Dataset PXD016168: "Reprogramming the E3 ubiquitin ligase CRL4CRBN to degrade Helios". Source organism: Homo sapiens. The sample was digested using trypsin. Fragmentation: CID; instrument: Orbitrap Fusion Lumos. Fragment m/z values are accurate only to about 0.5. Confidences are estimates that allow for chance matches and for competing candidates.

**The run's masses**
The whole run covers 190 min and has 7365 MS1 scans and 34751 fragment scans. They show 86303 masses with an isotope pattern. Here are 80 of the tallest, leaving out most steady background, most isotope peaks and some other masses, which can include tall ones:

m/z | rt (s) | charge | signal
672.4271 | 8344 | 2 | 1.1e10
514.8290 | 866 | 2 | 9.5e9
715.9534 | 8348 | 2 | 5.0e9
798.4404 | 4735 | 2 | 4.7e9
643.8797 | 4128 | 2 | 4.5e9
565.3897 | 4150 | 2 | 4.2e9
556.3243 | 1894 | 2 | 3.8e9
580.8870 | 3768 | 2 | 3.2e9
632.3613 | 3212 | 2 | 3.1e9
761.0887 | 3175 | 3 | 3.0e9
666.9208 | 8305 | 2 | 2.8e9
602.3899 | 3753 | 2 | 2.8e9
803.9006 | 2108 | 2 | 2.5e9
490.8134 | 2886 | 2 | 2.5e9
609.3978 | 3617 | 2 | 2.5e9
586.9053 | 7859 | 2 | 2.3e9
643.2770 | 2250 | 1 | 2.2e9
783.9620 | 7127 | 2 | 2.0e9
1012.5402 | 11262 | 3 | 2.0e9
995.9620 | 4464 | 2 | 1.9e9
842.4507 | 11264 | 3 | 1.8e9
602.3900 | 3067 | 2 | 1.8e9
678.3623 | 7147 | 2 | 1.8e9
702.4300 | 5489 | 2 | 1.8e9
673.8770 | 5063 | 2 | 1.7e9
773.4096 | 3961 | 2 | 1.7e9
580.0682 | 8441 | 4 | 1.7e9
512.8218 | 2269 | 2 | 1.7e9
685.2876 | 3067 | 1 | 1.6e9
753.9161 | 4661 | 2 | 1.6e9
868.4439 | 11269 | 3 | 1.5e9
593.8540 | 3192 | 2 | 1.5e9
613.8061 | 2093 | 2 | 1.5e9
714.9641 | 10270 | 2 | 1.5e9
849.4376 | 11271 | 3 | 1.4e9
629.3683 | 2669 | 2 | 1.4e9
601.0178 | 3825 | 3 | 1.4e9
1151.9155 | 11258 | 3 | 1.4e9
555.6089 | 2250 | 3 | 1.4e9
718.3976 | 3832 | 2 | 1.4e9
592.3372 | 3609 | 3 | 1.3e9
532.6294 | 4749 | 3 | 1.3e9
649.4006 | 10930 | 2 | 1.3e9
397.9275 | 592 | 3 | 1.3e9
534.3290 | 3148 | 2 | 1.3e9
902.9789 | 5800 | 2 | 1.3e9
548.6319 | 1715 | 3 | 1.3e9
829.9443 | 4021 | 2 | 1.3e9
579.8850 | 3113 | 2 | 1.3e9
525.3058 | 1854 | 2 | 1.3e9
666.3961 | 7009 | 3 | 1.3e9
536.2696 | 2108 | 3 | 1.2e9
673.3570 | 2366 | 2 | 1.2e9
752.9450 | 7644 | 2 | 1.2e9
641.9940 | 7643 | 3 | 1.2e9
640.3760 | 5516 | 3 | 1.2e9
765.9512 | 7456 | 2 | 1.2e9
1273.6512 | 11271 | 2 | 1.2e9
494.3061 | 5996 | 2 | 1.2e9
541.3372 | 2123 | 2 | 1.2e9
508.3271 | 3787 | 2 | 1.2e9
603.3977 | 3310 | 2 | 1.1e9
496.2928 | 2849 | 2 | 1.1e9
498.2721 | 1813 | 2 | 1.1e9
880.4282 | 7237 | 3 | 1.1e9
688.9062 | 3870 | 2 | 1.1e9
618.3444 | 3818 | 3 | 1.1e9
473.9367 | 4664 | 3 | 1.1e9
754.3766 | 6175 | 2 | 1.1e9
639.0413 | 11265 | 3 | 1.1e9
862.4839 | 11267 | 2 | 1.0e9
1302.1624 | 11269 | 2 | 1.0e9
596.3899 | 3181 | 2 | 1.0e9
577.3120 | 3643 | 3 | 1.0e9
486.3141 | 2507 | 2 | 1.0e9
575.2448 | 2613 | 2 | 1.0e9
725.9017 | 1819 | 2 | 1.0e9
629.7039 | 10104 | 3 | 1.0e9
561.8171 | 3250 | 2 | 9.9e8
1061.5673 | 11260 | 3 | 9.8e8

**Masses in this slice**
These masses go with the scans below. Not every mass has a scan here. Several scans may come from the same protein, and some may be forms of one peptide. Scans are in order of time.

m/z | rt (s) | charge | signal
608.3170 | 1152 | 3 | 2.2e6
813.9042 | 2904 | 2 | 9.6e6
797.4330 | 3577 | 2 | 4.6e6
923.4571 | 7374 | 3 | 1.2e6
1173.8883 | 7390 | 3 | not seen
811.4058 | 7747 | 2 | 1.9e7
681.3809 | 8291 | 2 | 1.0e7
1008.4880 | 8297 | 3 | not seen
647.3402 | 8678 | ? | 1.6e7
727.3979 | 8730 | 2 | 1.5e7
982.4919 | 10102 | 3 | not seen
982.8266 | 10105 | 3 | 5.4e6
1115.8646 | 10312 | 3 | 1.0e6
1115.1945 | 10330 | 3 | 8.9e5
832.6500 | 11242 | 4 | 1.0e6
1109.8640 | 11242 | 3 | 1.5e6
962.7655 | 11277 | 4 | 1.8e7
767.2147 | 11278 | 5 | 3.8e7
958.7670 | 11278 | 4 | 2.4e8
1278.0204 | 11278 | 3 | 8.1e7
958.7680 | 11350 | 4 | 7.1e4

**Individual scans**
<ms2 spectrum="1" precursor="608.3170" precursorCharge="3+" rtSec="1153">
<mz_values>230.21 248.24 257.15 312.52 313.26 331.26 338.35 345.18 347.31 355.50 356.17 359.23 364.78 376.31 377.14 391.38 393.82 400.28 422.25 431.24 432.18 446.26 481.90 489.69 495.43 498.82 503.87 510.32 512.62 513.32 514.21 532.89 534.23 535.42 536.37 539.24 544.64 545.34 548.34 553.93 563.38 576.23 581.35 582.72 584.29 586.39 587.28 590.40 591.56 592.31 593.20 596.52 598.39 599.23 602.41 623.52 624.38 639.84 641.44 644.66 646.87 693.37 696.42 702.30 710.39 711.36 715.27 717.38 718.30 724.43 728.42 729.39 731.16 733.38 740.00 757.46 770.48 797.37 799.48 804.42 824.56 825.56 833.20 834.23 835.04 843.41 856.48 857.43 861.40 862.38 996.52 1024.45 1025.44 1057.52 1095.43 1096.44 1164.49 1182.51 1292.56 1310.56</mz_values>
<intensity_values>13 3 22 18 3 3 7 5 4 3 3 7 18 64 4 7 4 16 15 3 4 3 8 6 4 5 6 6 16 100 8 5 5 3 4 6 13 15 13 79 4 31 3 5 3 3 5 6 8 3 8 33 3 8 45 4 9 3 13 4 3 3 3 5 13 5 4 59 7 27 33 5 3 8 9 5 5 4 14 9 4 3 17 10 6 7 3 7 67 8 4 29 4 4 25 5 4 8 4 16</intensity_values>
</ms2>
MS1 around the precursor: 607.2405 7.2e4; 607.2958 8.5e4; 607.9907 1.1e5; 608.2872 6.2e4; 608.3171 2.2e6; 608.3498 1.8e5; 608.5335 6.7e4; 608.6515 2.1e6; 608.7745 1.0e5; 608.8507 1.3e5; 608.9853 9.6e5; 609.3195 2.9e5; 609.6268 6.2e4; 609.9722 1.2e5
Fragment annotation: 376.31 -> y1 +K(+229.16), 513.32 -> y2 +H, 257.15 -> y2++, 641.44 -> y3 +Q, 728.42 -> y4 +S, 364.78 -> y4++, 799.48 -> y5 +A, 400.28 -> y5++, 481.90 -> y6++ +Y, 510.32 -> y7++ +G, 553.93 -> y8++ +S, 639.84 -> y10++ +GD, 696.42 -> y11++ +L, 740.00 -> y12++ +S, 345.18 -> b1 +(+229.16)-D, 432.18 -> b2 +S, 545.34 -> b3 +L, 717.38 -> b5 +GD, 804.42 -> b6 +S, 861.40 -> b7 +G, 431.24 -> b7++, 1024.45 -> b8 +Y, 512.62 -> b8++, 1095.43 -> b9 +A, 548.34 -> b9++, 1182.51 -> b10 +S, 1310.56 -> b11 +Q, 724.43 -> b12++ +H, 624.38 -> y3-NH3, 710.39 -> y4-H2O, 584.29 -> b4-H2O, 843.41 -> b7-H2O, 422.25 -> b7-H2O++, 1164.49 -> b10-H2O, 1292.56 -> b11-H2O, 377.14 -> y1 iso1, 514.21 -> y2 iso1, 718.30 -> b5 iso1, 729.39 -> y4 iso1, 862.38 -> b7 iso1, 1025.44 -> b8 iso1, 1096.44 -> b9 iso1
Hits:
1. (+229.16)-DSLGDSGYASQHK(+229.16) 0.99
Protein: Forkhead box protein N3 (FOXN3, O00409)

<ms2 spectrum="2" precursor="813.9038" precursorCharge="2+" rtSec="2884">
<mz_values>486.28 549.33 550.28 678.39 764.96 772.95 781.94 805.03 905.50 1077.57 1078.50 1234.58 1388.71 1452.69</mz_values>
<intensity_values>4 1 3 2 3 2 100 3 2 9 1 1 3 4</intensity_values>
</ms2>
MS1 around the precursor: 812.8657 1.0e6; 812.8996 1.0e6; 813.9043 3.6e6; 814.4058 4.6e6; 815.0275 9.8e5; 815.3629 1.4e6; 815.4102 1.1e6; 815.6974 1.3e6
Fragment annotation: 550.28 -> y4, 1234.58 -> y11, 549.33 -> b3 +(+229.16)-YGV, 678.39 -> b4 +E, 905.50 -> b6 +QV, 1077.57 -> b8 +GD, 1452.69 -> b11 +M(+15.99)ID, 805.03 -> precursor-H2O++
Hits:
1. (+229.16)-YGVEQVGDM(+15.99)IDR 0.90
Protein: Exocyst complex component 7 (EXOC7, Q9UPT5)

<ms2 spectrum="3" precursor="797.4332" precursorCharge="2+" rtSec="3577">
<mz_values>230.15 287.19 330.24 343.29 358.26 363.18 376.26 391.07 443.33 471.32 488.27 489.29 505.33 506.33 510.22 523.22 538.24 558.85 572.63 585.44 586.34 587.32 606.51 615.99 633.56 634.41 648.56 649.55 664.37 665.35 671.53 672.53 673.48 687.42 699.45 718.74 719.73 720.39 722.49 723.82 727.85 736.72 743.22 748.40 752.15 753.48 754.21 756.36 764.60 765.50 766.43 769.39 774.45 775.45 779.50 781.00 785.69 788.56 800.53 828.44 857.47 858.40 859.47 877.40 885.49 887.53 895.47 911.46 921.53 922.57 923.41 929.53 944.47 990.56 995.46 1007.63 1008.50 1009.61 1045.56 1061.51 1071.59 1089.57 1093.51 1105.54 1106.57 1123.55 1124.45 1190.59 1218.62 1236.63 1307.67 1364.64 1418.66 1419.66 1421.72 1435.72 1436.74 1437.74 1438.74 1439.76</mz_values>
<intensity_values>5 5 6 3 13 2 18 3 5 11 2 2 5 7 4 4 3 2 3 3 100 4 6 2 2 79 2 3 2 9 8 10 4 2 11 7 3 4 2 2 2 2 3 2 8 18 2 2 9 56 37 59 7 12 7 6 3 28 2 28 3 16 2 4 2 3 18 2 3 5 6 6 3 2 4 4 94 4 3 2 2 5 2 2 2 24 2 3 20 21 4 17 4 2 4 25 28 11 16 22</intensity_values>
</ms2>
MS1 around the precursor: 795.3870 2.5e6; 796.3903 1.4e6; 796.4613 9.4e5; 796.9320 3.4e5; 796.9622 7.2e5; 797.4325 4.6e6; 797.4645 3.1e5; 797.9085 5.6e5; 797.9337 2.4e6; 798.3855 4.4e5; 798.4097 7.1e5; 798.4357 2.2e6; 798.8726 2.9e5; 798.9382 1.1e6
Fragment annotation: 376.26 -> y1 +K(+229.16), 505.33 -> y2 +E, 665.35 -> y3 +C(+57.02), 766.43 -> y4 +T, 895.47 -> y5 +E, 1008.50 -> y6 +L, 1123.55 -> y7 +D, 1236.63 -> y8 +L, 1307.67 -> y9 +A, 287.19 -> b1 +(+229.16)-G, 358.26 -> b2 +A, 471.32 -> b3 +L, 586.34 -> b4 +D, 699.45 -> b5 +L, 828.44 -> b6 +E, 929.53 -> b7 +T, 1089.57 -> b8 +C(+57.02), 1218.62 -> b9 +E, 488.27 -> y2-NH3, 748.40 -> y4-H2O, 877.40 -> y5-H2O, 990.56 -> y6-H2O, 1105.54 -> y7-H2O, 911.46 -> b7-H2O, 330.24 -> a2, 443.33 -> a3, 1190.59 -> a9, 788.56 -> precursor-H2O++, 587.32 -> b4 iso1, 1009.61 -> y6 iso1, 1124.45 -> y7 iso1
Hits:
1. (+229.16)-GALDLETC(+57.02)EK(+229.16) 0.99
Protein: Nuclear receptor coactivator 7 (NCOA7, Q8NI08)

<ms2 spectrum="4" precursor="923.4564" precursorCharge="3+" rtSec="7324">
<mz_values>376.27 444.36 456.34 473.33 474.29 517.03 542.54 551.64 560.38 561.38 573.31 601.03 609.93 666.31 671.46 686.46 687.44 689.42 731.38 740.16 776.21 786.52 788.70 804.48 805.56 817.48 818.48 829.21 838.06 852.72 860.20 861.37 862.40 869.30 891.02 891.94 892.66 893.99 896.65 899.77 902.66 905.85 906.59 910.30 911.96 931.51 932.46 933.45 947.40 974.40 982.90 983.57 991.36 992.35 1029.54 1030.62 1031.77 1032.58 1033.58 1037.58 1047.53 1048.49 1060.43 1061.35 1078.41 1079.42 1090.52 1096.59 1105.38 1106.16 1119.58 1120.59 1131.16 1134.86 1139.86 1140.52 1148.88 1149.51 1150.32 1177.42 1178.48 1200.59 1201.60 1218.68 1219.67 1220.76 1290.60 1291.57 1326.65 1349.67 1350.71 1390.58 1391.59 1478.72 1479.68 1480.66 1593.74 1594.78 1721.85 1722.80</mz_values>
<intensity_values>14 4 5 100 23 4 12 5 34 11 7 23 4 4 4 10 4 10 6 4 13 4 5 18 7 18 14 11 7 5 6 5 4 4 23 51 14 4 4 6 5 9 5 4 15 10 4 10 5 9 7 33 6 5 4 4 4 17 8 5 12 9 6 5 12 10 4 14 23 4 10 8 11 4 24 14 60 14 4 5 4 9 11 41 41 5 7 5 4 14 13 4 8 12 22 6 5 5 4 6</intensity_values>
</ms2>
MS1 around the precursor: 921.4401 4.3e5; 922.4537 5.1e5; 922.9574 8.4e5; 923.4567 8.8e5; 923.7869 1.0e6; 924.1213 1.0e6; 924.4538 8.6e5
Fragment annotation: 376.27 -> y1 +K(+229.16), 473.33 -> y2 +P, 560.38 -> y3 +S, 689.42 -> y4 +E, 804.48 -> y5 +D, 933.45 -> y6 +E, 1047.53 -> y7 +N, 1290.60 -> y9 +DQ, 776.21 -> y11++ +ME, 444.36 -> b2 +(+229.16)-TI, 573.31 -> b3 +E, 686.46 -> b4 +L, 817.48 -> b5 +M, 931.51 -> b6 +N, 1032.58 -> b7 +T, 1119.58 -> b8 +S, 1218.68 -> b9 +V, 1349.67 -> b10 +M, 1478.72 -> b11 +E, 1593.74 -> b12 +D, 1721.85 -> b13 +Q, 1105.38 -> b17++, 1148.88 -> b18++ +S, 456.34 -> y2-NH3, 671.46 -> y4-H2O, 786.52 -> y5-H2O, 1029.54 -> y7-H2O, 1200.59 -> b9-H2O, 1201.60 -> b9-NH3, 474.29 -> y2 iso1, 561.38 -> y3 iso1, 687.44 -> b4 iso1, 805.56 -> y5 iso1, 932.46 -> b6 iso1, 1033.58 -> b7 iso1, 1048.49 -> y7 iso1, 1120.59 -> b8 iso1, 1291.57 -> y9 iso1, 1350.71 -> b10 iso1, 1594.78 -> b12 iso1, 1722.80 -> b13 iso1
Hits:
1. (+229.16)-TIELMNTSVMEDQNEDESPK(+229.16) 0.90
Protein: Isoform B of F-box/WD repeat-containing protein 11 (FBXW11, Q9UKB1-3)

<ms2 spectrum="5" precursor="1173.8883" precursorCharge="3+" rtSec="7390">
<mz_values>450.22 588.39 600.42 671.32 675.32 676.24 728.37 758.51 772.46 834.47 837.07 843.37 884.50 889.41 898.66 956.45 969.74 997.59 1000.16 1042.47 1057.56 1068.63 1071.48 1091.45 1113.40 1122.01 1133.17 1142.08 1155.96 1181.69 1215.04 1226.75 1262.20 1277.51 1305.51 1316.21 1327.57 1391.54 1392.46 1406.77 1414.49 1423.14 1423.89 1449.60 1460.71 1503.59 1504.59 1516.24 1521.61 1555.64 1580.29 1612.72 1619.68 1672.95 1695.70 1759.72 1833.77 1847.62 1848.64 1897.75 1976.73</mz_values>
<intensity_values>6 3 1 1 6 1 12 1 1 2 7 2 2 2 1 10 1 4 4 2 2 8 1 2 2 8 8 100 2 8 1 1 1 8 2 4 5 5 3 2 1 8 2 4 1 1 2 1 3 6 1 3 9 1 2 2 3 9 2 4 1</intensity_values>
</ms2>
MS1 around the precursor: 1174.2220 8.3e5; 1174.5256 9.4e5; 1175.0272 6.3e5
Fragment annotation: 675.32 -> y5, 889.41 -> y7 +VD, 1091.45 -> y9 +SD, 1277.51 -> y11 +GE, 1521.61 -> y13 +ED, 1847.62 -> y16 +PND, 1976.73 -> y17 +E, 1057.56 -> y18++ +H, 884.50 -> b6, 997.59 -> b7 +L, 1068.63 -> b8 +A, 1181.69 -> b9 +L, 1406.77 -> b11 +PQ, 1672.95 -> b13 +HE, 837.07 -> b13++, 1000.16 -> b16++ +PND, 1316.21 -> b22++, 1423.14 -> b24++ +VD, 1619.68 -> y14-NH3, 676.24 -> y5 iso1, 1848.64 -> y16 iso1
Hits:
1. (+229.16)-IQELNGLALPQHEPNDEDGESDVDWQGER 0.99
Protein: Codanin-1 (CDAN1, Q8IWY9)

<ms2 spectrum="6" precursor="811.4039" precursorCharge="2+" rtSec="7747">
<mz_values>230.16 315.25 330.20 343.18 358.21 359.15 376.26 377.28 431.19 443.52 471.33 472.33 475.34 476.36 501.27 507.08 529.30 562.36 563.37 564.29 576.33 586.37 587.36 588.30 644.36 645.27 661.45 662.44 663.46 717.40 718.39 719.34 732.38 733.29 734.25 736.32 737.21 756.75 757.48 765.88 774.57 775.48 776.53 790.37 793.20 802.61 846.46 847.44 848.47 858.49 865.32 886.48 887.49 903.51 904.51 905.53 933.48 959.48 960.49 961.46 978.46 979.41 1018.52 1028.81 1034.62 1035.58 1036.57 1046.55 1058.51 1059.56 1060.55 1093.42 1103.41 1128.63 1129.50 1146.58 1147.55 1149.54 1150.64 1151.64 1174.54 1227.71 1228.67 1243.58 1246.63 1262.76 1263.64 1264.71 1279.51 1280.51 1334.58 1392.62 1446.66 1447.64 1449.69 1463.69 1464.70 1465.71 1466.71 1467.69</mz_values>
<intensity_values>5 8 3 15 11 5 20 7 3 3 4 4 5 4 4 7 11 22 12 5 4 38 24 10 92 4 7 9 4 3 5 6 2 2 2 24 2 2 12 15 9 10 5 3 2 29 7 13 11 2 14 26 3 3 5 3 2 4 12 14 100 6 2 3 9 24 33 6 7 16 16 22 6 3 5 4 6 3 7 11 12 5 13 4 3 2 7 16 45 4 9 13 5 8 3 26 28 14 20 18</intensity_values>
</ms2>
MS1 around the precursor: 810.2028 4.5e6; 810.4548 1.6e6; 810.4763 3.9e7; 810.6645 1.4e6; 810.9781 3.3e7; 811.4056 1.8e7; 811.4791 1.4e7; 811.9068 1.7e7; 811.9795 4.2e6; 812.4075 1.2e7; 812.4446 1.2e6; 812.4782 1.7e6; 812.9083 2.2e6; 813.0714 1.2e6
Fragment annotation: 576.33 -> y5, 736.32 -> y6 +C(+57.02), 865.32 -> y7 +E, 978.46 -> y8 +I, 1093.42 -> y9 +D, 1279.51 -> y10 +W, 343.18 -> b1 +(+229.16)-L, 529.30 -> b2 +W, 644.36 -> b3 +D, 757.48 -> b4 +I, 886.48 -> b5 +E, 1046.55 -> b6 +C(+57.02), 1103.41 -> b7 +G, 1174.54 -> b8 +A, 1334.58 -> b9 +C(+57.02), 1447.64 -> b10 +L, 431.19 -> y3-NH3, 719.34 -> y6-NH3, 960.49 -> y8-H2O, 961.46 -> y8-NH3, 315.25 -> a1, 858.49 -> a5, 1018.52 -> a6, 1146.58 -> a8, 802.61 -> precursor-H2O++, 645.27 -> b3 iso1, 737.21 -> y6 iso1, 887.49 -> b5 iso1, 979.41 -> y8 iso1, 1280.51 -> y10 iso1
Hits:
1. (+229.16)-LWDIEC(+57.02)GAC(+57.02)LR 0.99
Protein: Isoform B of F-box/WD repeat-containing protein 11 (FBXW11, Q9UKB1-3) (or a close relative)

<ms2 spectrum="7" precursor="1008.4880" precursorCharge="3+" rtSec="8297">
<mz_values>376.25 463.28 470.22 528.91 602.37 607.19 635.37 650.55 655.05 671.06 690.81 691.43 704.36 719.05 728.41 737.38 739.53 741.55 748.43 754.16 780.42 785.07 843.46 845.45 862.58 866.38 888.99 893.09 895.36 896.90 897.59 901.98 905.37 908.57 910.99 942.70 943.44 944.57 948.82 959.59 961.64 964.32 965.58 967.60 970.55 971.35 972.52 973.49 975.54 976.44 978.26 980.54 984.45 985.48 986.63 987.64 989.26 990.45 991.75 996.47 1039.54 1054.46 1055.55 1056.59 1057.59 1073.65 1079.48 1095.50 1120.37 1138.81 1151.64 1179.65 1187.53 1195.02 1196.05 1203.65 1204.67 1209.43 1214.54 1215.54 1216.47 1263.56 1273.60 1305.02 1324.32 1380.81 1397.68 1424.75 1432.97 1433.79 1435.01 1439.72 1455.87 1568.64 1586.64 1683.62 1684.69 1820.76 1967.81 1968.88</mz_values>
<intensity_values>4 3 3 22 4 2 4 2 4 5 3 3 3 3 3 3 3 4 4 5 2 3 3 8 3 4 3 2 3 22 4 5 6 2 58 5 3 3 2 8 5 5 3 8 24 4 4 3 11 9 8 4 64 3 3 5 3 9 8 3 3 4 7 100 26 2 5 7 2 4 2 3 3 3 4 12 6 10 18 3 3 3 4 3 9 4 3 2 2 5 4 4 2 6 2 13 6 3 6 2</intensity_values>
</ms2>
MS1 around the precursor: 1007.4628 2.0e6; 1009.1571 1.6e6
Fragment annotation: 376.25 -> y1 +K(+229.16), 635.37 -> y3 +C(+57.02)V, 748.43 -> y4 +L, 862.58 -> y5 +N, 959.59 -> y6 +P, 1056.59 -> y7 +P, 1203.65 -> y8 +F, 602.37 -> y8++, 1455.87 -> y10 +DH, 728.41 -> y10++, 1079.48 -> y16++, 1187.53 -> y18++ +SE, 1324.32 -> y20++ +C(+57.02)L, 737.38 -> b4, 866.38 -> b5 +E, 967.60 -> b6 +T, 1054.46 -> b7 +S, 1214.54 -> b8 +C(+57.02), 1439.72 -> b10 +PQ, 1568.64 -> b11 +E, 1683.62 -> b12 +D, 1820.76 -> b13 +H, 910.99 -> b13++, 1967.81 -> b14 +F, 984.45 -> b14++, 1195.02 -> b18++, 845.45 -> y5-NH3, 1039.54 -> y7-NH3, 975.54 -> b14-H2O++, 528.91 -> y7++ or y11+++, 896.90 -> y13-NH3++ or y13-H2O++, 1057.59 -> y7 iso1, 1204.67 -> y8 iso1, 1215.54 -> b8 iso1, 1684.69 -> b12 iso1, 1968.88 -> b14 iso1
Hits:
1. (+229.16)-FC(+57.02)LSETSC(+57.02)PQEDHFPPNLC(+57.02)VK(+229.16) 0.99
Protein: E3 SUMO-protein ligase PIAS1 (PIAS1, O75925)

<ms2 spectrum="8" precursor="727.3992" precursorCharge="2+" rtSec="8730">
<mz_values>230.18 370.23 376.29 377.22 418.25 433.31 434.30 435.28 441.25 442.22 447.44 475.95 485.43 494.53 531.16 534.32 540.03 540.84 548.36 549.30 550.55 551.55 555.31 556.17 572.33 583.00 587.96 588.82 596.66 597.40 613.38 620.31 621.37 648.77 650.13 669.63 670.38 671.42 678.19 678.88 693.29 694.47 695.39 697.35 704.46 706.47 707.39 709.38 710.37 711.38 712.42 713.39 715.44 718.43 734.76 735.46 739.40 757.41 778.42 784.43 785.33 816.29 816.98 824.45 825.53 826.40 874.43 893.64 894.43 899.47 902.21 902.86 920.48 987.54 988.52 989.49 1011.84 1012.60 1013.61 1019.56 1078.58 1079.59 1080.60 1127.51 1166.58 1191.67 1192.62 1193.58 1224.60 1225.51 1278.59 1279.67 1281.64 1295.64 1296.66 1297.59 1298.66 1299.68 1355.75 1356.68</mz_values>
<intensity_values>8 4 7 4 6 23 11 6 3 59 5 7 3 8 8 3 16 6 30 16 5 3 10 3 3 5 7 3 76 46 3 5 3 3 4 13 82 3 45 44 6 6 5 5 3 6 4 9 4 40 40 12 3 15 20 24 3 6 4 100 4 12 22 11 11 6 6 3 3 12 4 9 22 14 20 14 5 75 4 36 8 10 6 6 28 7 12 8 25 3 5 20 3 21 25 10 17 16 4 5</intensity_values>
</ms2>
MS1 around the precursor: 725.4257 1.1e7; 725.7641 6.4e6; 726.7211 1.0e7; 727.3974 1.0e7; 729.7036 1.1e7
Fragment annotation: 435.28 -> y3 +FLR, 534.32 -> y4 +V, 697.35 -> y5 +Y, 784.43 -> y6 +S, 899.47 -> y7 +D, 1012.60 -> y8 +L, 1127.51 -> y9 +D, 442.22 -> b2 +(+229.16)-PD, 555.31 -> b3 +L, 670.38 -> b4 +D, 757.41 -> b5 +S, 920.48 -> b6 +Y, 1019.56 -> b7 +V, 1166.58 -> b8 +F, 1279.67 -> b9 +L, 418.25 -> y3-NH3, 739.40 -> b5-H2O, 718.43 -> precursor-H2O++, 556.17 -> b3 iso1, 671.42 -> b4 iso1, 785.33 -> y6 iso1, 1013.61 -> y8 iso1
Hits:
1. (+229.16)-PDLDSYVFLR 0.99
Protein: DNA replication complex GINS protein SLD5 (GINS4, Q9BRT9)

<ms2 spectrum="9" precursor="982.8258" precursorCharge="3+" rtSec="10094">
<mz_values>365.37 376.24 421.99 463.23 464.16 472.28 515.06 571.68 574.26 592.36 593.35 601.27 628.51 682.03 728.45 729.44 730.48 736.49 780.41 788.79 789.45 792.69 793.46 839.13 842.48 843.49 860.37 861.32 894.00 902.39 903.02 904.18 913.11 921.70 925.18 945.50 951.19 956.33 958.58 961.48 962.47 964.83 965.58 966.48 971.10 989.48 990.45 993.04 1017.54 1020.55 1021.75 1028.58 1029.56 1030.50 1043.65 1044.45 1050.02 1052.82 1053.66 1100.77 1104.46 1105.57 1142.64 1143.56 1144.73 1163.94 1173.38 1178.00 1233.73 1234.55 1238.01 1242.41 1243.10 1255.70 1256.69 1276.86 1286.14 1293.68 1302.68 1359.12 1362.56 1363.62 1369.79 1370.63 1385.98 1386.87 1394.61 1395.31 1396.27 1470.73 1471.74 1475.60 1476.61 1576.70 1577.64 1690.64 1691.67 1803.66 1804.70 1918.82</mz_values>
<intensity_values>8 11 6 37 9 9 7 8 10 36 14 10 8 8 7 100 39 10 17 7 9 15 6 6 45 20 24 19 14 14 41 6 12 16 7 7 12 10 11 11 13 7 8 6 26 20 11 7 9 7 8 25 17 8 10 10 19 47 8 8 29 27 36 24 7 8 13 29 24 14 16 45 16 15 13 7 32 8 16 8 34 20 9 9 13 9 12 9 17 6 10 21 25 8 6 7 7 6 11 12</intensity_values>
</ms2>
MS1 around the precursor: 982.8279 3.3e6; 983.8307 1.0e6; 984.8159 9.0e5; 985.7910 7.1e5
Fragment annotation: 376.24 -> y1 +K(+229.16), 463.23 -> y2 +S, 592.36 -> y3 +E, 842.48 -> y5 +LH, 421.99 -> y5++, 1028.58 -> y6 +W, 515.06 -> y6++, 1142.64 -> y7 +N, 1255.70 -> y8 +L, 628.51 -> y8++, 1370.63 -> y9 +N(+0.98), 1471.74 -> y10 +T, 736.49 -> y10++, 1238.01 -> y19++, 1302.68 -> y20++ +E, 472.28 -> b2 +(+229.16)-LE, 601.27 -> b3 +E, 860.37 -> b6 +GAM, 989.48 -> b7 +E, 1104.46 -> b8 +D, 1362.56 -> b10 +EE, 682.03 -> b10++, 1475.60 -> b11 +L, 1576.70 -> b12 +T, 788.79 -> b12++, 1804.70 -> b14 +N(+0.98)L, 903.02 -> b14++, 1918.82 -> b15 +N, 1052.82 -> b16++ +W, 1178.00 -> b18++ +LH, 1242.41 -> b19++ +E, 1286.14 -> b20++ +S, 913.11 -> y13-H2O++, 1293.68 -> y20-H2O++, 894.00 -> b14-H2O++, 961.48 -> a7, 365.37 -> y4++ or b5++, 729.44 -> y4 or b5, 1233.73 -> b19-H2O++ or b9, 464.16 -> y2 iso1, 593.35 -> y3 iso1, 843.49 -> y5 iso1, 990.45 -> b7 iso1, 1029.56 -> y6 iso1, 1143.56 -> y7 iso1, 1256.69 -> y8 iso1, 1363.62 -> b10 iso1, 1577.64 -> b12 iso1
Hits:
1. (+229.16)-LEEGAMEDEELTN(+0.98)LNWLHESK(+229.16) 0.65
2. (+229.16)-LEEGAMEDEELTNLN(+0.98)WLHESK(+229.16) 0.20
3. other 0.15
Protein: Forkhead box protein N3 (FOXN3, O00409)

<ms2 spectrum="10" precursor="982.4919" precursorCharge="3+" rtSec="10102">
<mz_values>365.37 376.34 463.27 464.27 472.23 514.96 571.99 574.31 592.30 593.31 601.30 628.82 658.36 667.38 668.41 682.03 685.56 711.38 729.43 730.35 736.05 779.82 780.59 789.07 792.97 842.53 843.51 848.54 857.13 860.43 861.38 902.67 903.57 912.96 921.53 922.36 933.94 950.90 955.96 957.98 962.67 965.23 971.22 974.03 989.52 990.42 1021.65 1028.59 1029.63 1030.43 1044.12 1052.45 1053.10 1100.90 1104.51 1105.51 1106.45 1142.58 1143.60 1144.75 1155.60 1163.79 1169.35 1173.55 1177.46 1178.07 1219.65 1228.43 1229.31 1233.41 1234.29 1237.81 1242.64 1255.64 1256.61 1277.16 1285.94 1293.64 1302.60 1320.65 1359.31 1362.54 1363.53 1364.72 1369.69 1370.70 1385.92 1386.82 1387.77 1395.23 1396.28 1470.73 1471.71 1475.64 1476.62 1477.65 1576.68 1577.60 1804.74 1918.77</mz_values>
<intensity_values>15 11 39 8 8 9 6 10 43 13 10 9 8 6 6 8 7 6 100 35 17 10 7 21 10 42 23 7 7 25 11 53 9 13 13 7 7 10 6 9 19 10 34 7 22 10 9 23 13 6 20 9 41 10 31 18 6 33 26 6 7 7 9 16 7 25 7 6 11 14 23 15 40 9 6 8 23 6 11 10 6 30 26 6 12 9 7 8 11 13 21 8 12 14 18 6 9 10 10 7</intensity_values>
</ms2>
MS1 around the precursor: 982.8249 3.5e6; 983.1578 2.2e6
Fragment annotation: 376.34 -> y1 +K(+229.16), 463.27 -> y2 +S, 592.30 -> y3 +E, 842.53 -> y5 +LH, 1028.59 -> y6 +W, 514.96 -> y6++, 1142.58 -> y7 +N, 1255.64 -> y8 +L, 1369.69 -> y9 +N, 685.56 -> y9++, 1470.73 -> y10 +T, 736.05 -> y10++, 857.13 -> y12++ +EL, 921.53 -> y13++ +E, 1173.55 -> y18++, 1237.81 -> y19++ +E, 1302.60 -> y20++ +E, 472.23 -> b2 +(+229.16)-LE, 601.30 -> b3 +E, 658.36 -> b4 +G, 860.43 -> b6 +AM, 989.52 -> b7 +E, 1104.51 -> b8 +D, 1362.54 -> b10 +EE, 682.03 -> b10++, 1475.64 -> b11 +L, 1576.68 -> b12 +T, 789.07 -> b12++, 902.67 -> b14++ +NL, 1052.45 -> b16++ +NW, 1177.46 -> b18++ +LH, 1285.94 -> b20++ +ES, 574.31 -> y3-H2O, 779.82 -> b12-H2O++, 365.37 -> y4++ or b5++, 729.43 -> y4 or b5, 464.27 -> y2 iso1, 593.31 -> y3 iso1, 843.51 -> y5 iso1, 861.38 -> b6 iso1, 990.42 -> b7 iso1, 1029.63 -> y6 iso1, 1105.51 -> b8 iso1, 1143.60 -> y7 iso1, 1256.61 -> y8 iso1, 1363.53 -> b10 iso1, 1370.70 -> y9 iso1, 1577.60 -> b12 iso1
Hits:
1. (+229.16)-LEEGAMEDEELTNLNWLHESK(+229.16) 0.99
Protein: Forkhead box protein N3 (FOXN3, O00409)

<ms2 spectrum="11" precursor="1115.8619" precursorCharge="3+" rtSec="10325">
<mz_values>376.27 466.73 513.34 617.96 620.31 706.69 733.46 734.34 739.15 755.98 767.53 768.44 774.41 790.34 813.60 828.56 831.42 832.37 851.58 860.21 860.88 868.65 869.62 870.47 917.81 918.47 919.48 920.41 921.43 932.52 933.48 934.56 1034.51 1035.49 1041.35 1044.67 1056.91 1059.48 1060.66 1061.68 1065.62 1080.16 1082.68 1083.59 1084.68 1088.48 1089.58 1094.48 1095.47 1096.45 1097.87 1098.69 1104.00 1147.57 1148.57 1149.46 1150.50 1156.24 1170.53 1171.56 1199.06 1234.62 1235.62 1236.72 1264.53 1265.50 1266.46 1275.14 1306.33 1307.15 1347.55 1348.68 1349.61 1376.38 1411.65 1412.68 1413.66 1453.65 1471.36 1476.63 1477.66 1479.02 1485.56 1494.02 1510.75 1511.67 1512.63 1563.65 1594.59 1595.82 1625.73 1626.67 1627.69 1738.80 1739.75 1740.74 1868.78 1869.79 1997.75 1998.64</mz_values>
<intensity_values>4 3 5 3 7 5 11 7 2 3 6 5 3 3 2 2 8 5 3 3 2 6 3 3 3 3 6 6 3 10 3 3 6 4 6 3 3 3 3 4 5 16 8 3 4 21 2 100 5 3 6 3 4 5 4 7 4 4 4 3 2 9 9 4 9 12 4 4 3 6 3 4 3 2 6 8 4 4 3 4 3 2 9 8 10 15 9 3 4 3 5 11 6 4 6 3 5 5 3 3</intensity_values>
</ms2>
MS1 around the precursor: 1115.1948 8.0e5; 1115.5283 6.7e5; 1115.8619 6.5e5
Fragment annotation: 376.27 -> y1 +K(+229.16), 513.34 -> y2 +H, 774.41 -> y5 +GGM(+15.99), 831.42 -> y6 +G, 932.52 -> y7 +T, 466.73 -> y7++, 1061.68 -> y8 +Q(+0.98), 1235.62 -> y10 +SS, 1348.68 -> y11 +L, 1156.24 -> y19++, 620.31 -> b3 +(+229.16)-ENF, 733.46 -> b4 +L, 790.34 -> b5 +G, 919.48 -> b6 +E, 1034.51 -> b7 +D, 1149.46 -> b8 +D, 1264.53 -> b9 +D, 1411.65 -> b10 +F, 1510.75 -> b11 +V, 1625.73 -> b12 +D, 1738.80 -> b13 +L, 1485.56 -> b25++, 832.37 -> y6 iso1, 933.48 -> y7 iso1, 1035.49 -> b7 iso1, 1150.50 -> b8 iso1, 1236.72 -> y10 iso1, 1349.61 -> y11 iso1
Hits:
1. (+229.16)-ENFLGEDDDFVDLEELSSQ(+0.98)TGGGM(+15.99)HK(+229.16) with an M+1 precursor 0.45
2. (+229.16)-ENFLGEDDDFVDLEELSSQTGGGM(+15.99)HK(+229.16) with an M+2 precursor 0.40
3. other 0.15
The extra dalton could be deamidation or an isotope peak.
Protein: Nuclear receptor coactivator 7 (NCOA7, Q8NI08)

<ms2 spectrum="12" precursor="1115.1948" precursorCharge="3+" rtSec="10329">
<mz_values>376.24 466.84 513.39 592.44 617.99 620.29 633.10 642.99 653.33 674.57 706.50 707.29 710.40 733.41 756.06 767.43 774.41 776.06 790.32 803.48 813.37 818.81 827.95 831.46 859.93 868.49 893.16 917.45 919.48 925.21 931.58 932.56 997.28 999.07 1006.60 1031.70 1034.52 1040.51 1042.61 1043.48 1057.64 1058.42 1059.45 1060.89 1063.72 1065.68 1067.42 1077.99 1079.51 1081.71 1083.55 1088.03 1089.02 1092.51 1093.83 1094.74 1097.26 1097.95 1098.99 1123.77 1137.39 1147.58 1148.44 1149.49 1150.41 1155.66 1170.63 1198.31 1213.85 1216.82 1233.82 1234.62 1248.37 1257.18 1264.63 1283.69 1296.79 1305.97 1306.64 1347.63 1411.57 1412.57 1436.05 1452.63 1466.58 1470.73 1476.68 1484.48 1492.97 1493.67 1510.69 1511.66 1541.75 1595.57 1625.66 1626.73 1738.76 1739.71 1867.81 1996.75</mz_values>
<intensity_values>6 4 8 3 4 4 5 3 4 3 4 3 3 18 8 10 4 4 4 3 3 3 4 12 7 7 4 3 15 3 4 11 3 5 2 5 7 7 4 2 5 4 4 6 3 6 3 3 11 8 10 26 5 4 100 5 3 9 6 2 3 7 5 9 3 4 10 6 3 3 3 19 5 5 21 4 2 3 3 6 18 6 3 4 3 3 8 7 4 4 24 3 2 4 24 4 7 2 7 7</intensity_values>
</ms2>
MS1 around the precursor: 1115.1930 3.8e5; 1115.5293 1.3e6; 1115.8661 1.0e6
Fragment annotation: 376.24 -> y1 +K(+229.16), 513.39 -> y2 +H, 774.41 -> y5 +GGM(+15.99), 831.46 -> y6 +G, 932.56 -> y7 +T, 1147.58 -> y9 +SQ, 1234.62 -> y10 +S, 1347.63 -> y11 +L, 1476.68 -> y12 +E, 859.93 -> y14++ +LE, 917.45 -> y15++ +D, 1040.51 -> y17++ +FV, 1097.95 -> y18++ +D, 1155.66 -> y19++ +D, 620.29 -> b3 +(+229.16)-ENF, 733.41 -> b4 +L, 919.48 -> b6 +GE, 1034.52 -> b7 +D, 1149.49 -> b8 +D, 1264.63 -> b9 +D, 1411.57 -> b10 +F, 1510.69 -> b11 +V, 1625.66 -> b12 +D, 1738.76 -> b13 +L, 1867.81 -> b14 +E, 999.07 -> b15++ +E, 1257.18 -> b20++, 1042.61 -> y8-H2O, 1148.44 -> y9 iso1, 1150.41 -> b8 iso1, 1412.57 -> b10 iso1, 1511.66 -> b11 iso1, 1626.73 -> b12 iso1, 1739.71 -> b13 iso1
Hits:
1. (+229.16)-ENFLGEDDDFVDLEELSSQTGGGM(+15.99)HK(+229.16) 0.99
Protein: Nuclear receptor coactivator 7 (NCOA7, Q8NI08)

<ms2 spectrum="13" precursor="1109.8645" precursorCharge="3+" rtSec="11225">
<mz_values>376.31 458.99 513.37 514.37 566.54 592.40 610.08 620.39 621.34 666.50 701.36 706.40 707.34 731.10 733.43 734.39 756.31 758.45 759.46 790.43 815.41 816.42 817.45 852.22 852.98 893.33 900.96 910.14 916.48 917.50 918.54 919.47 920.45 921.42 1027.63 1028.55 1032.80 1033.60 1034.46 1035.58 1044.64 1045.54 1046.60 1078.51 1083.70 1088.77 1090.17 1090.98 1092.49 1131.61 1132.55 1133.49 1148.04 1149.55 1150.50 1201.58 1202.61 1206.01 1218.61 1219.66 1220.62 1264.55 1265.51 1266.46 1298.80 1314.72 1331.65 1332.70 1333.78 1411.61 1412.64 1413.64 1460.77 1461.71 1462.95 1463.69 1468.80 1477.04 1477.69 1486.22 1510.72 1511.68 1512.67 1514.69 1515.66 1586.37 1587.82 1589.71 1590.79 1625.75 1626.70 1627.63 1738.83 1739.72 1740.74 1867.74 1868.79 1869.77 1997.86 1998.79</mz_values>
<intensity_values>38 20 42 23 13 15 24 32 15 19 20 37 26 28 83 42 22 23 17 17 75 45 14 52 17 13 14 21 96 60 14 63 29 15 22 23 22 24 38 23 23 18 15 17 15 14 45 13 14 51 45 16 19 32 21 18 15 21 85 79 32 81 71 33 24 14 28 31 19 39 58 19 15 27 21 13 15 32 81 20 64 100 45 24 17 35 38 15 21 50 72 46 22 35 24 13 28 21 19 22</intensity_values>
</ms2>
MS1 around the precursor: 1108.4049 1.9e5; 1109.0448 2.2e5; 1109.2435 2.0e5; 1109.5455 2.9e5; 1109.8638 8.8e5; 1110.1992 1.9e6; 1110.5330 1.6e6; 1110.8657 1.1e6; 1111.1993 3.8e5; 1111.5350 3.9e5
Against scan 12, this peptide measures about 15.99 Da lighter. Shared peaks include that scan's b9, b10, b11, b12, b13, b14, y1 and y2. Moved by the same mass: scan 12's y5 to 758.45, y6 to 815.41, y7 to 916.48, y9 to 1131.61, y10 to 1218.61.
Fragment annotation: 376.31 -> y1 +K(+229.16), 513.37 -> y2 +H, 701.36 -> y4 +GM, 758.45 -> y5 +G, 815.41 -> y6 +G, 916.48 -> y7 +T, 458.99 -> y7++, 1044.64 -> y8 +Q, 1131.61 -> y9 +S, 566.54 -> y9++, 1218.61 -> y10 +S, 610.08 -> y10++, 1331.65 -> y11 +L, 666.50 -> y11++, 1460.77 -> y12 +E, 731.10 -> y12++, 1589.71 -> y13 +E, 852.22 -> y14++ +L, 1032.80 -> y17++ +FVD, 1090.17 -> y18++ +D, 1148.04 -> y19++ +D, 620.39 -> b3 +(+229.16)-ENF, 733.43 -> b4 +L, 790.43 -> b5 +G, 919.47 -> b6 +E, 1034.46 -> b7 +D, 1149.55 -> b8 +D, 1264.55 -> b9 +D, 1411.61 -> b10 +F, 1510.72 -> b11 +V, 1625.75 -> b12 +D, 1738.83 -> b13 +L, 1867.74 -> b14 +E, 1477.04 -> b25++, 1201.58 -> y10-NH3, 592.40 -> a3, 621.34 -> b3 iso1, 734.39 -> b4 iso1, 816.42 -> y6 iso1, 917.50 -> y7 iso1, 920.45 -> b6 iso1, 1035.58 -> b7 iso1, 1045.54 -> y8 iso1, 1132.55 -> y9 iso1, 1150.50 -> b8 iso1, 1202.61 -> y10-NH3 iso1, 1219.66 -> y10 iso1, 1265.51 -> b9 iso1
Hits:
1. (+229.16)-ENFLGEDDDFVDLEELSSQTGGGMHK(+229.16) 0.99
Protein: Nuclear receptor coactivator 7 (NCOA7, Q8NI08)

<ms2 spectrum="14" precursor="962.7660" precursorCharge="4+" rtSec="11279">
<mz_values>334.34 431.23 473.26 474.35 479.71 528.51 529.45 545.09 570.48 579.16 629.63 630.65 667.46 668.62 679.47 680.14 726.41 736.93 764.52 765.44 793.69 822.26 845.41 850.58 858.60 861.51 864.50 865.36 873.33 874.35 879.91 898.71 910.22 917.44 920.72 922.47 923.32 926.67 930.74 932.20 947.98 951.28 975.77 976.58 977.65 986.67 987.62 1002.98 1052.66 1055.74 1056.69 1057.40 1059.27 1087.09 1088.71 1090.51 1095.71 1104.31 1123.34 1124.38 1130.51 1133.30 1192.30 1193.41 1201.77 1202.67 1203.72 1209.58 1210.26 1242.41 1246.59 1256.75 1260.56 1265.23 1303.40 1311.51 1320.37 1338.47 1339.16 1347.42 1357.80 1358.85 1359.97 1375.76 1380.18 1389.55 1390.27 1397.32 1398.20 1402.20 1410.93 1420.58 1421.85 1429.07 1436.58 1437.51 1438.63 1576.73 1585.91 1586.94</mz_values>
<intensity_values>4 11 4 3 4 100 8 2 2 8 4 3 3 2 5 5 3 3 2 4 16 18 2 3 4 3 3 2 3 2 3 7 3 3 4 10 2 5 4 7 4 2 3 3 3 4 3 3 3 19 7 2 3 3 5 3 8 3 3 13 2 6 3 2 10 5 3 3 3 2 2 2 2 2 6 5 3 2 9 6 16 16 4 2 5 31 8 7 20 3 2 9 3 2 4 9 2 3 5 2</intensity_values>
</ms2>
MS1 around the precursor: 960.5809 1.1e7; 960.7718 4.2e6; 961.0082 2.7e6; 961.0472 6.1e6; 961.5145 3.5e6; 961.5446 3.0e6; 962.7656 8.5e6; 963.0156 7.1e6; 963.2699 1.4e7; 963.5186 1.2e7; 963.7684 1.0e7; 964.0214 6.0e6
Fragment annotation: 473.26 -> y2 +PK(+229.16), 570.48 -> y3 +P, 667.46 -> y4 +P, 764.52 -> y5 +P, 861.51 -> y6 +P, 431.23 -> y6++, 1055.74 -> y8 +PP, 528.51 -> y8++, 579.16 -> y9++ +T, 986.67 -> y16++, 1437.51 -> y25++, 1088.71 -> b8, 1201.77 -> b9 +L, 1357.80 -> b11 +GV, 1585.91 -> b13 +DL, 793.69 -> b13++, 822.26 -> b14++ +G, 1056.69 -> y8 iso1, 1202.67 -> b9 iso1, 1358.85 -> b11 iso1
Hits:
1. (+229.16)-IMTTLSVLLGVDLGSM(+15.99)DEEEEIATPPPPPPPK(+229.16) 0.99
Protein: Stress-induced-phosphoprotein 1 (STIP1, P31948)

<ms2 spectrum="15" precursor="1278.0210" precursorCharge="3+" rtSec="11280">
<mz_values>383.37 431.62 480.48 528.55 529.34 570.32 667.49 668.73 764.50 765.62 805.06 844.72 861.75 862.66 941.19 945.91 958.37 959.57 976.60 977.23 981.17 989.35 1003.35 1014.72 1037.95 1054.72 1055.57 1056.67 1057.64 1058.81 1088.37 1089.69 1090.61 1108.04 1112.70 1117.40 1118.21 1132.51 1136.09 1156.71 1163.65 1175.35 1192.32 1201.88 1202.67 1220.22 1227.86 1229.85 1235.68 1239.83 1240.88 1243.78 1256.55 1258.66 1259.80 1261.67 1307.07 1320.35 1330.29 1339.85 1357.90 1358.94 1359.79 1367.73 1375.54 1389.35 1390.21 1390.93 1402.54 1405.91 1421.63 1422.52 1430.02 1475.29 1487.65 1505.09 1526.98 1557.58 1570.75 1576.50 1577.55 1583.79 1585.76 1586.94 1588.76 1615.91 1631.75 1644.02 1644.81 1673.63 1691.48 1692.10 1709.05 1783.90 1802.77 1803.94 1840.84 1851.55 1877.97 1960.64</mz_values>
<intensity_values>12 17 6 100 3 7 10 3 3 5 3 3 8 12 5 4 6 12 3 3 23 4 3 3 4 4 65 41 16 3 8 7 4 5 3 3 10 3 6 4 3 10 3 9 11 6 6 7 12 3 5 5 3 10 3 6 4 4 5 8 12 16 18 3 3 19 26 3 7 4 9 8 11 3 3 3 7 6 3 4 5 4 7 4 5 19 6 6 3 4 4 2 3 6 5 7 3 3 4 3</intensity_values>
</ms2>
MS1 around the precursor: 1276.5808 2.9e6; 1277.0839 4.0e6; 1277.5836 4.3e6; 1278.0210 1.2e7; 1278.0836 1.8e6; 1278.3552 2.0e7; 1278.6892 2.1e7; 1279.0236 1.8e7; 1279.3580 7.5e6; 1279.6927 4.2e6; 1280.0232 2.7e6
Relative to scan 14, this peptide measures about 15.99 Da lighter. Shared peaks include scan 14's b11, y3, y4, y5, y6, y6++, y8 and y8++.
Fragment annotation: 570.32 -> y3 +PPK(+229.16), 667.49 -> y4 +P, 764.50 -> y5 +P, 861.75 -> y6 +P, 431.62 -> y6++, 1055.57 -> y8 +PP, 528.55 -> y8++, 1156.71 -> y9 +T, 1227.86 -> y10 +A, 1201.88 -> b9, 1258.66 -> b10 +G, 1357.90 -> b11 +V, 1389.35 -> b24++, 1240.88 -> b10-H2O, 1339.85 -> b11-H2O, 1056.67 -> y8 iso1, 1259.80 -> b10 iso1
Hits:
1. (+229.16)-IMTTLSVLLGVDLGSMDEEEEIATPPPPPPPK(+229.16) 0.90
Protein: Stress-induced-phosphoprotein 1 (STIP1, P31948)

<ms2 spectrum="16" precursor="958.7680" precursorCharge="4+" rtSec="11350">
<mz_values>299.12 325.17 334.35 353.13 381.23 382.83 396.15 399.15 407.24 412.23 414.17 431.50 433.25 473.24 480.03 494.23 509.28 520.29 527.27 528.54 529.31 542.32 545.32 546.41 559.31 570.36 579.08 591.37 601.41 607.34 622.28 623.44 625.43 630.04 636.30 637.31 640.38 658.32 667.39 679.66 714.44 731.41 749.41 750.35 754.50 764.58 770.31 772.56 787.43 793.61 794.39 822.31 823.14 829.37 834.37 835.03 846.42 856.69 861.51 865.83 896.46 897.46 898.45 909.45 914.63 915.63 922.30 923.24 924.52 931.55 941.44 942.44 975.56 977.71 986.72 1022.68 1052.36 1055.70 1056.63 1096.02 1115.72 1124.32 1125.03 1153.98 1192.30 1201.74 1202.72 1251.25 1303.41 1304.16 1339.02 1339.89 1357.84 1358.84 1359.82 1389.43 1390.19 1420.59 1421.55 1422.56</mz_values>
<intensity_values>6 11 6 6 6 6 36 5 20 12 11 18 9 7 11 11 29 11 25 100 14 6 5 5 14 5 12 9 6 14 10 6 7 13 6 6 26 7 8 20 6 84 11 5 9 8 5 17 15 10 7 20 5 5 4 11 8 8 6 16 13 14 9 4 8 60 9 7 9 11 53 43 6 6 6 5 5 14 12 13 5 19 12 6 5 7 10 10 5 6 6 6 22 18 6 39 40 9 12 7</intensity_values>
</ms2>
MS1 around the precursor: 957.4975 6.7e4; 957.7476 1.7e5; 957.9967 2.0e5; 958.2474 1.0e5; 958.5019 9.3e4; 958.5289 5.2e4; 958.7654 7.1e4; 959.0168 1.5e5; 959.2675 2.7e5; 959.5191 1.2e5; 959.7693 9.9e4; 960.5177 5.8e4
The same neutral mass as scan 15, at another charge. Shared peaks include scan 15's b24++, y3, y4, y5, y6, y6++, y8 and y8++.
Fragment annotation: 473.24 -> y2 +PK(+229.16), 570.36 -> y3 +P, 667.39 -> y4 +P, 334.35 -> y4++, 764.58 -> y5 +P, 382.83 -> y5++, 861.51 -> y6 +P, 431.50 -> y6++, 480.03 -> y7++ +P, 1055.70 -> y8 +P, 528.54 -> y8++, 579.08 -> y9++ +T, 986.72 -> y16++, 1096.02 -> y18++ +SM, 1124.32 -> y19++ +G, 975.56 -> b7, 1201.74 -> b9 +LL, 1357.84 -> b11 +GV, 1389.43 -> b24++, 658.32 -> b4-H2O, 1339.89 -> b11-H2O, 922.30 -> b16-H2O++, 1056.63 -> y8 iso1, 1358.84 -> b11 iso1
Hits:
1. (+229.16)-IMTTLSVLLGVDLGSMDEEEEIATPPPPPPPK(+229.16) 0.90
Protein: Stress-induced-phosphoprotein 1 (STIP1, P31948)

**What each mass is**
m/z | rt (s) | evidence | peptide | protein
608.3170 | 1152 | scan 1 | (+229.16)-DSLGDSGYASQHK(+229.16) | FOXN3
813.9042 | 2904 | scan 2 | (+229.16)-YGVEQVGDM(+15.99)IDR | EXOC7
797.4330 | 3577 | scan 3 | (+229.16)-GALDLETC(+57.02)EK(+229.16) | NCOA7
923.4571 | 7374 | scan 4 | (+229.16)-TIELMNTSVMEDQNEDESPK(+229.16) | FBXW11
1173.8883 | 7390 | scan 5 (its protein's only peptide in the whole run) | (+229.16)-IQELNGLALPQHEPNDEDGESDVDWQGER | CDAN1 (rests on one peptide)
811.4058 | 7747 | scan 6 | (+229.16)-LWDIEC(+57.02)GAC(+57.02)LR | FBXW11 (or a close relative)
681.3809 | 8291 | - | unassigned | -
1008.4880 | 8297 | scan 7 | (+229.16)-FC(+57.02)LSETSC(+57.02)PQEDHFPPNLC(+57.02)VK(+229.16) | PIAS1
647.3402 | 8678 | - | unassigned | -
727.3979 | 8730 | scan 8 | (+229.16)-PDLDSYVFLR | GINS4
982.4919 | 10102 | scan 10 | (+229.16)-LEEGAMEDEELTNLNWLHESK(+229.16) | FOXN3
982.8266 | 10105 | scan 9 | (+229.16)-LEEGAMEDEELTN(+0.98)LNWLHESK(+229.16) (uncertain) | FOXN3
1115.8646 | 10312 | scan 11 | (+229.16)-ENFLGEDDDFVDLEELSSQ(+0.98)TGGGM(+15.99)HK(+229.16) with an M+1 precursor (uncertain) | NCOA7
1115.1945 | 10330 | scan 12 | (+229.16)-ENFLGEDDDFVDLEELSSQTGGGM(+15.99)HK(+229.16) | NCOA7
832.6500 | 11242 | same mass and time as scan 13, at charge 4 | (+229.16)-ENFLGEDDDFVDLEELSSQTGGGMHK(+229.16) | NCOA7
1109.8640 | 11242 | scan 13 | (+229.16)-ENFLGEDDDFVDLEELSSQTGGGMHK(+229.16) | NCOA7
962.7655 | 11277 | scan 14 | (+229.16)-IMTTLSVLLGVDLGSM(+15.99)DEEEEIATPPPPPPPK(+229.16) | STIP1
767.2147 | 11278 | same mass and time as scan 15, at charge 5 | (+229.16)-IMTTLSVLLGVDLGSMDEEEEIATPPPPPPPK(+229.16) | STIP1
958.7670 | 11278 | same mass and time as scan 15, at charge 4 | (+229.16)-IMTTLSVLLGVDLGSMDEEEEIATPPPPPPPK(+229.16) | STIP1
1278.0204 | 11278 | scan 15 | (+229.16)-IMTTLSVLLGVDLGSMDEEEEIATPPPPPPPK(+229.16) | STIP1
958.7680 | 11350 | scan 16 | (+229.16)-IMTTLSVLLGVDLGSMDEEEEIATPPPPPPPK(+229.16) | STIP1

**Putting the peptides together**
- Scans 1, 9 and 10: 2 peptides of Forkhead box protein N3 (FOXN3, O00409). These scans cover residues 50-70 and 407-419 of its 490 residues.
- Scans 3, 11, 12 and 13: 2 peptides of Nuclear receptor coactivator 7 (NCOA7, Q8NI08). These scans cover residues 407-432 and 480-489 of its 942 residues.
- Scans 4 and 6: 2 peptides of Isoform B of F-box/WD repeat-containing protein 11 (FBXW11, Q9UKB1-3). These scans cover residues 11-30 and 414-424 of its 529 residues. 1 of the peptides could also come from a close relative.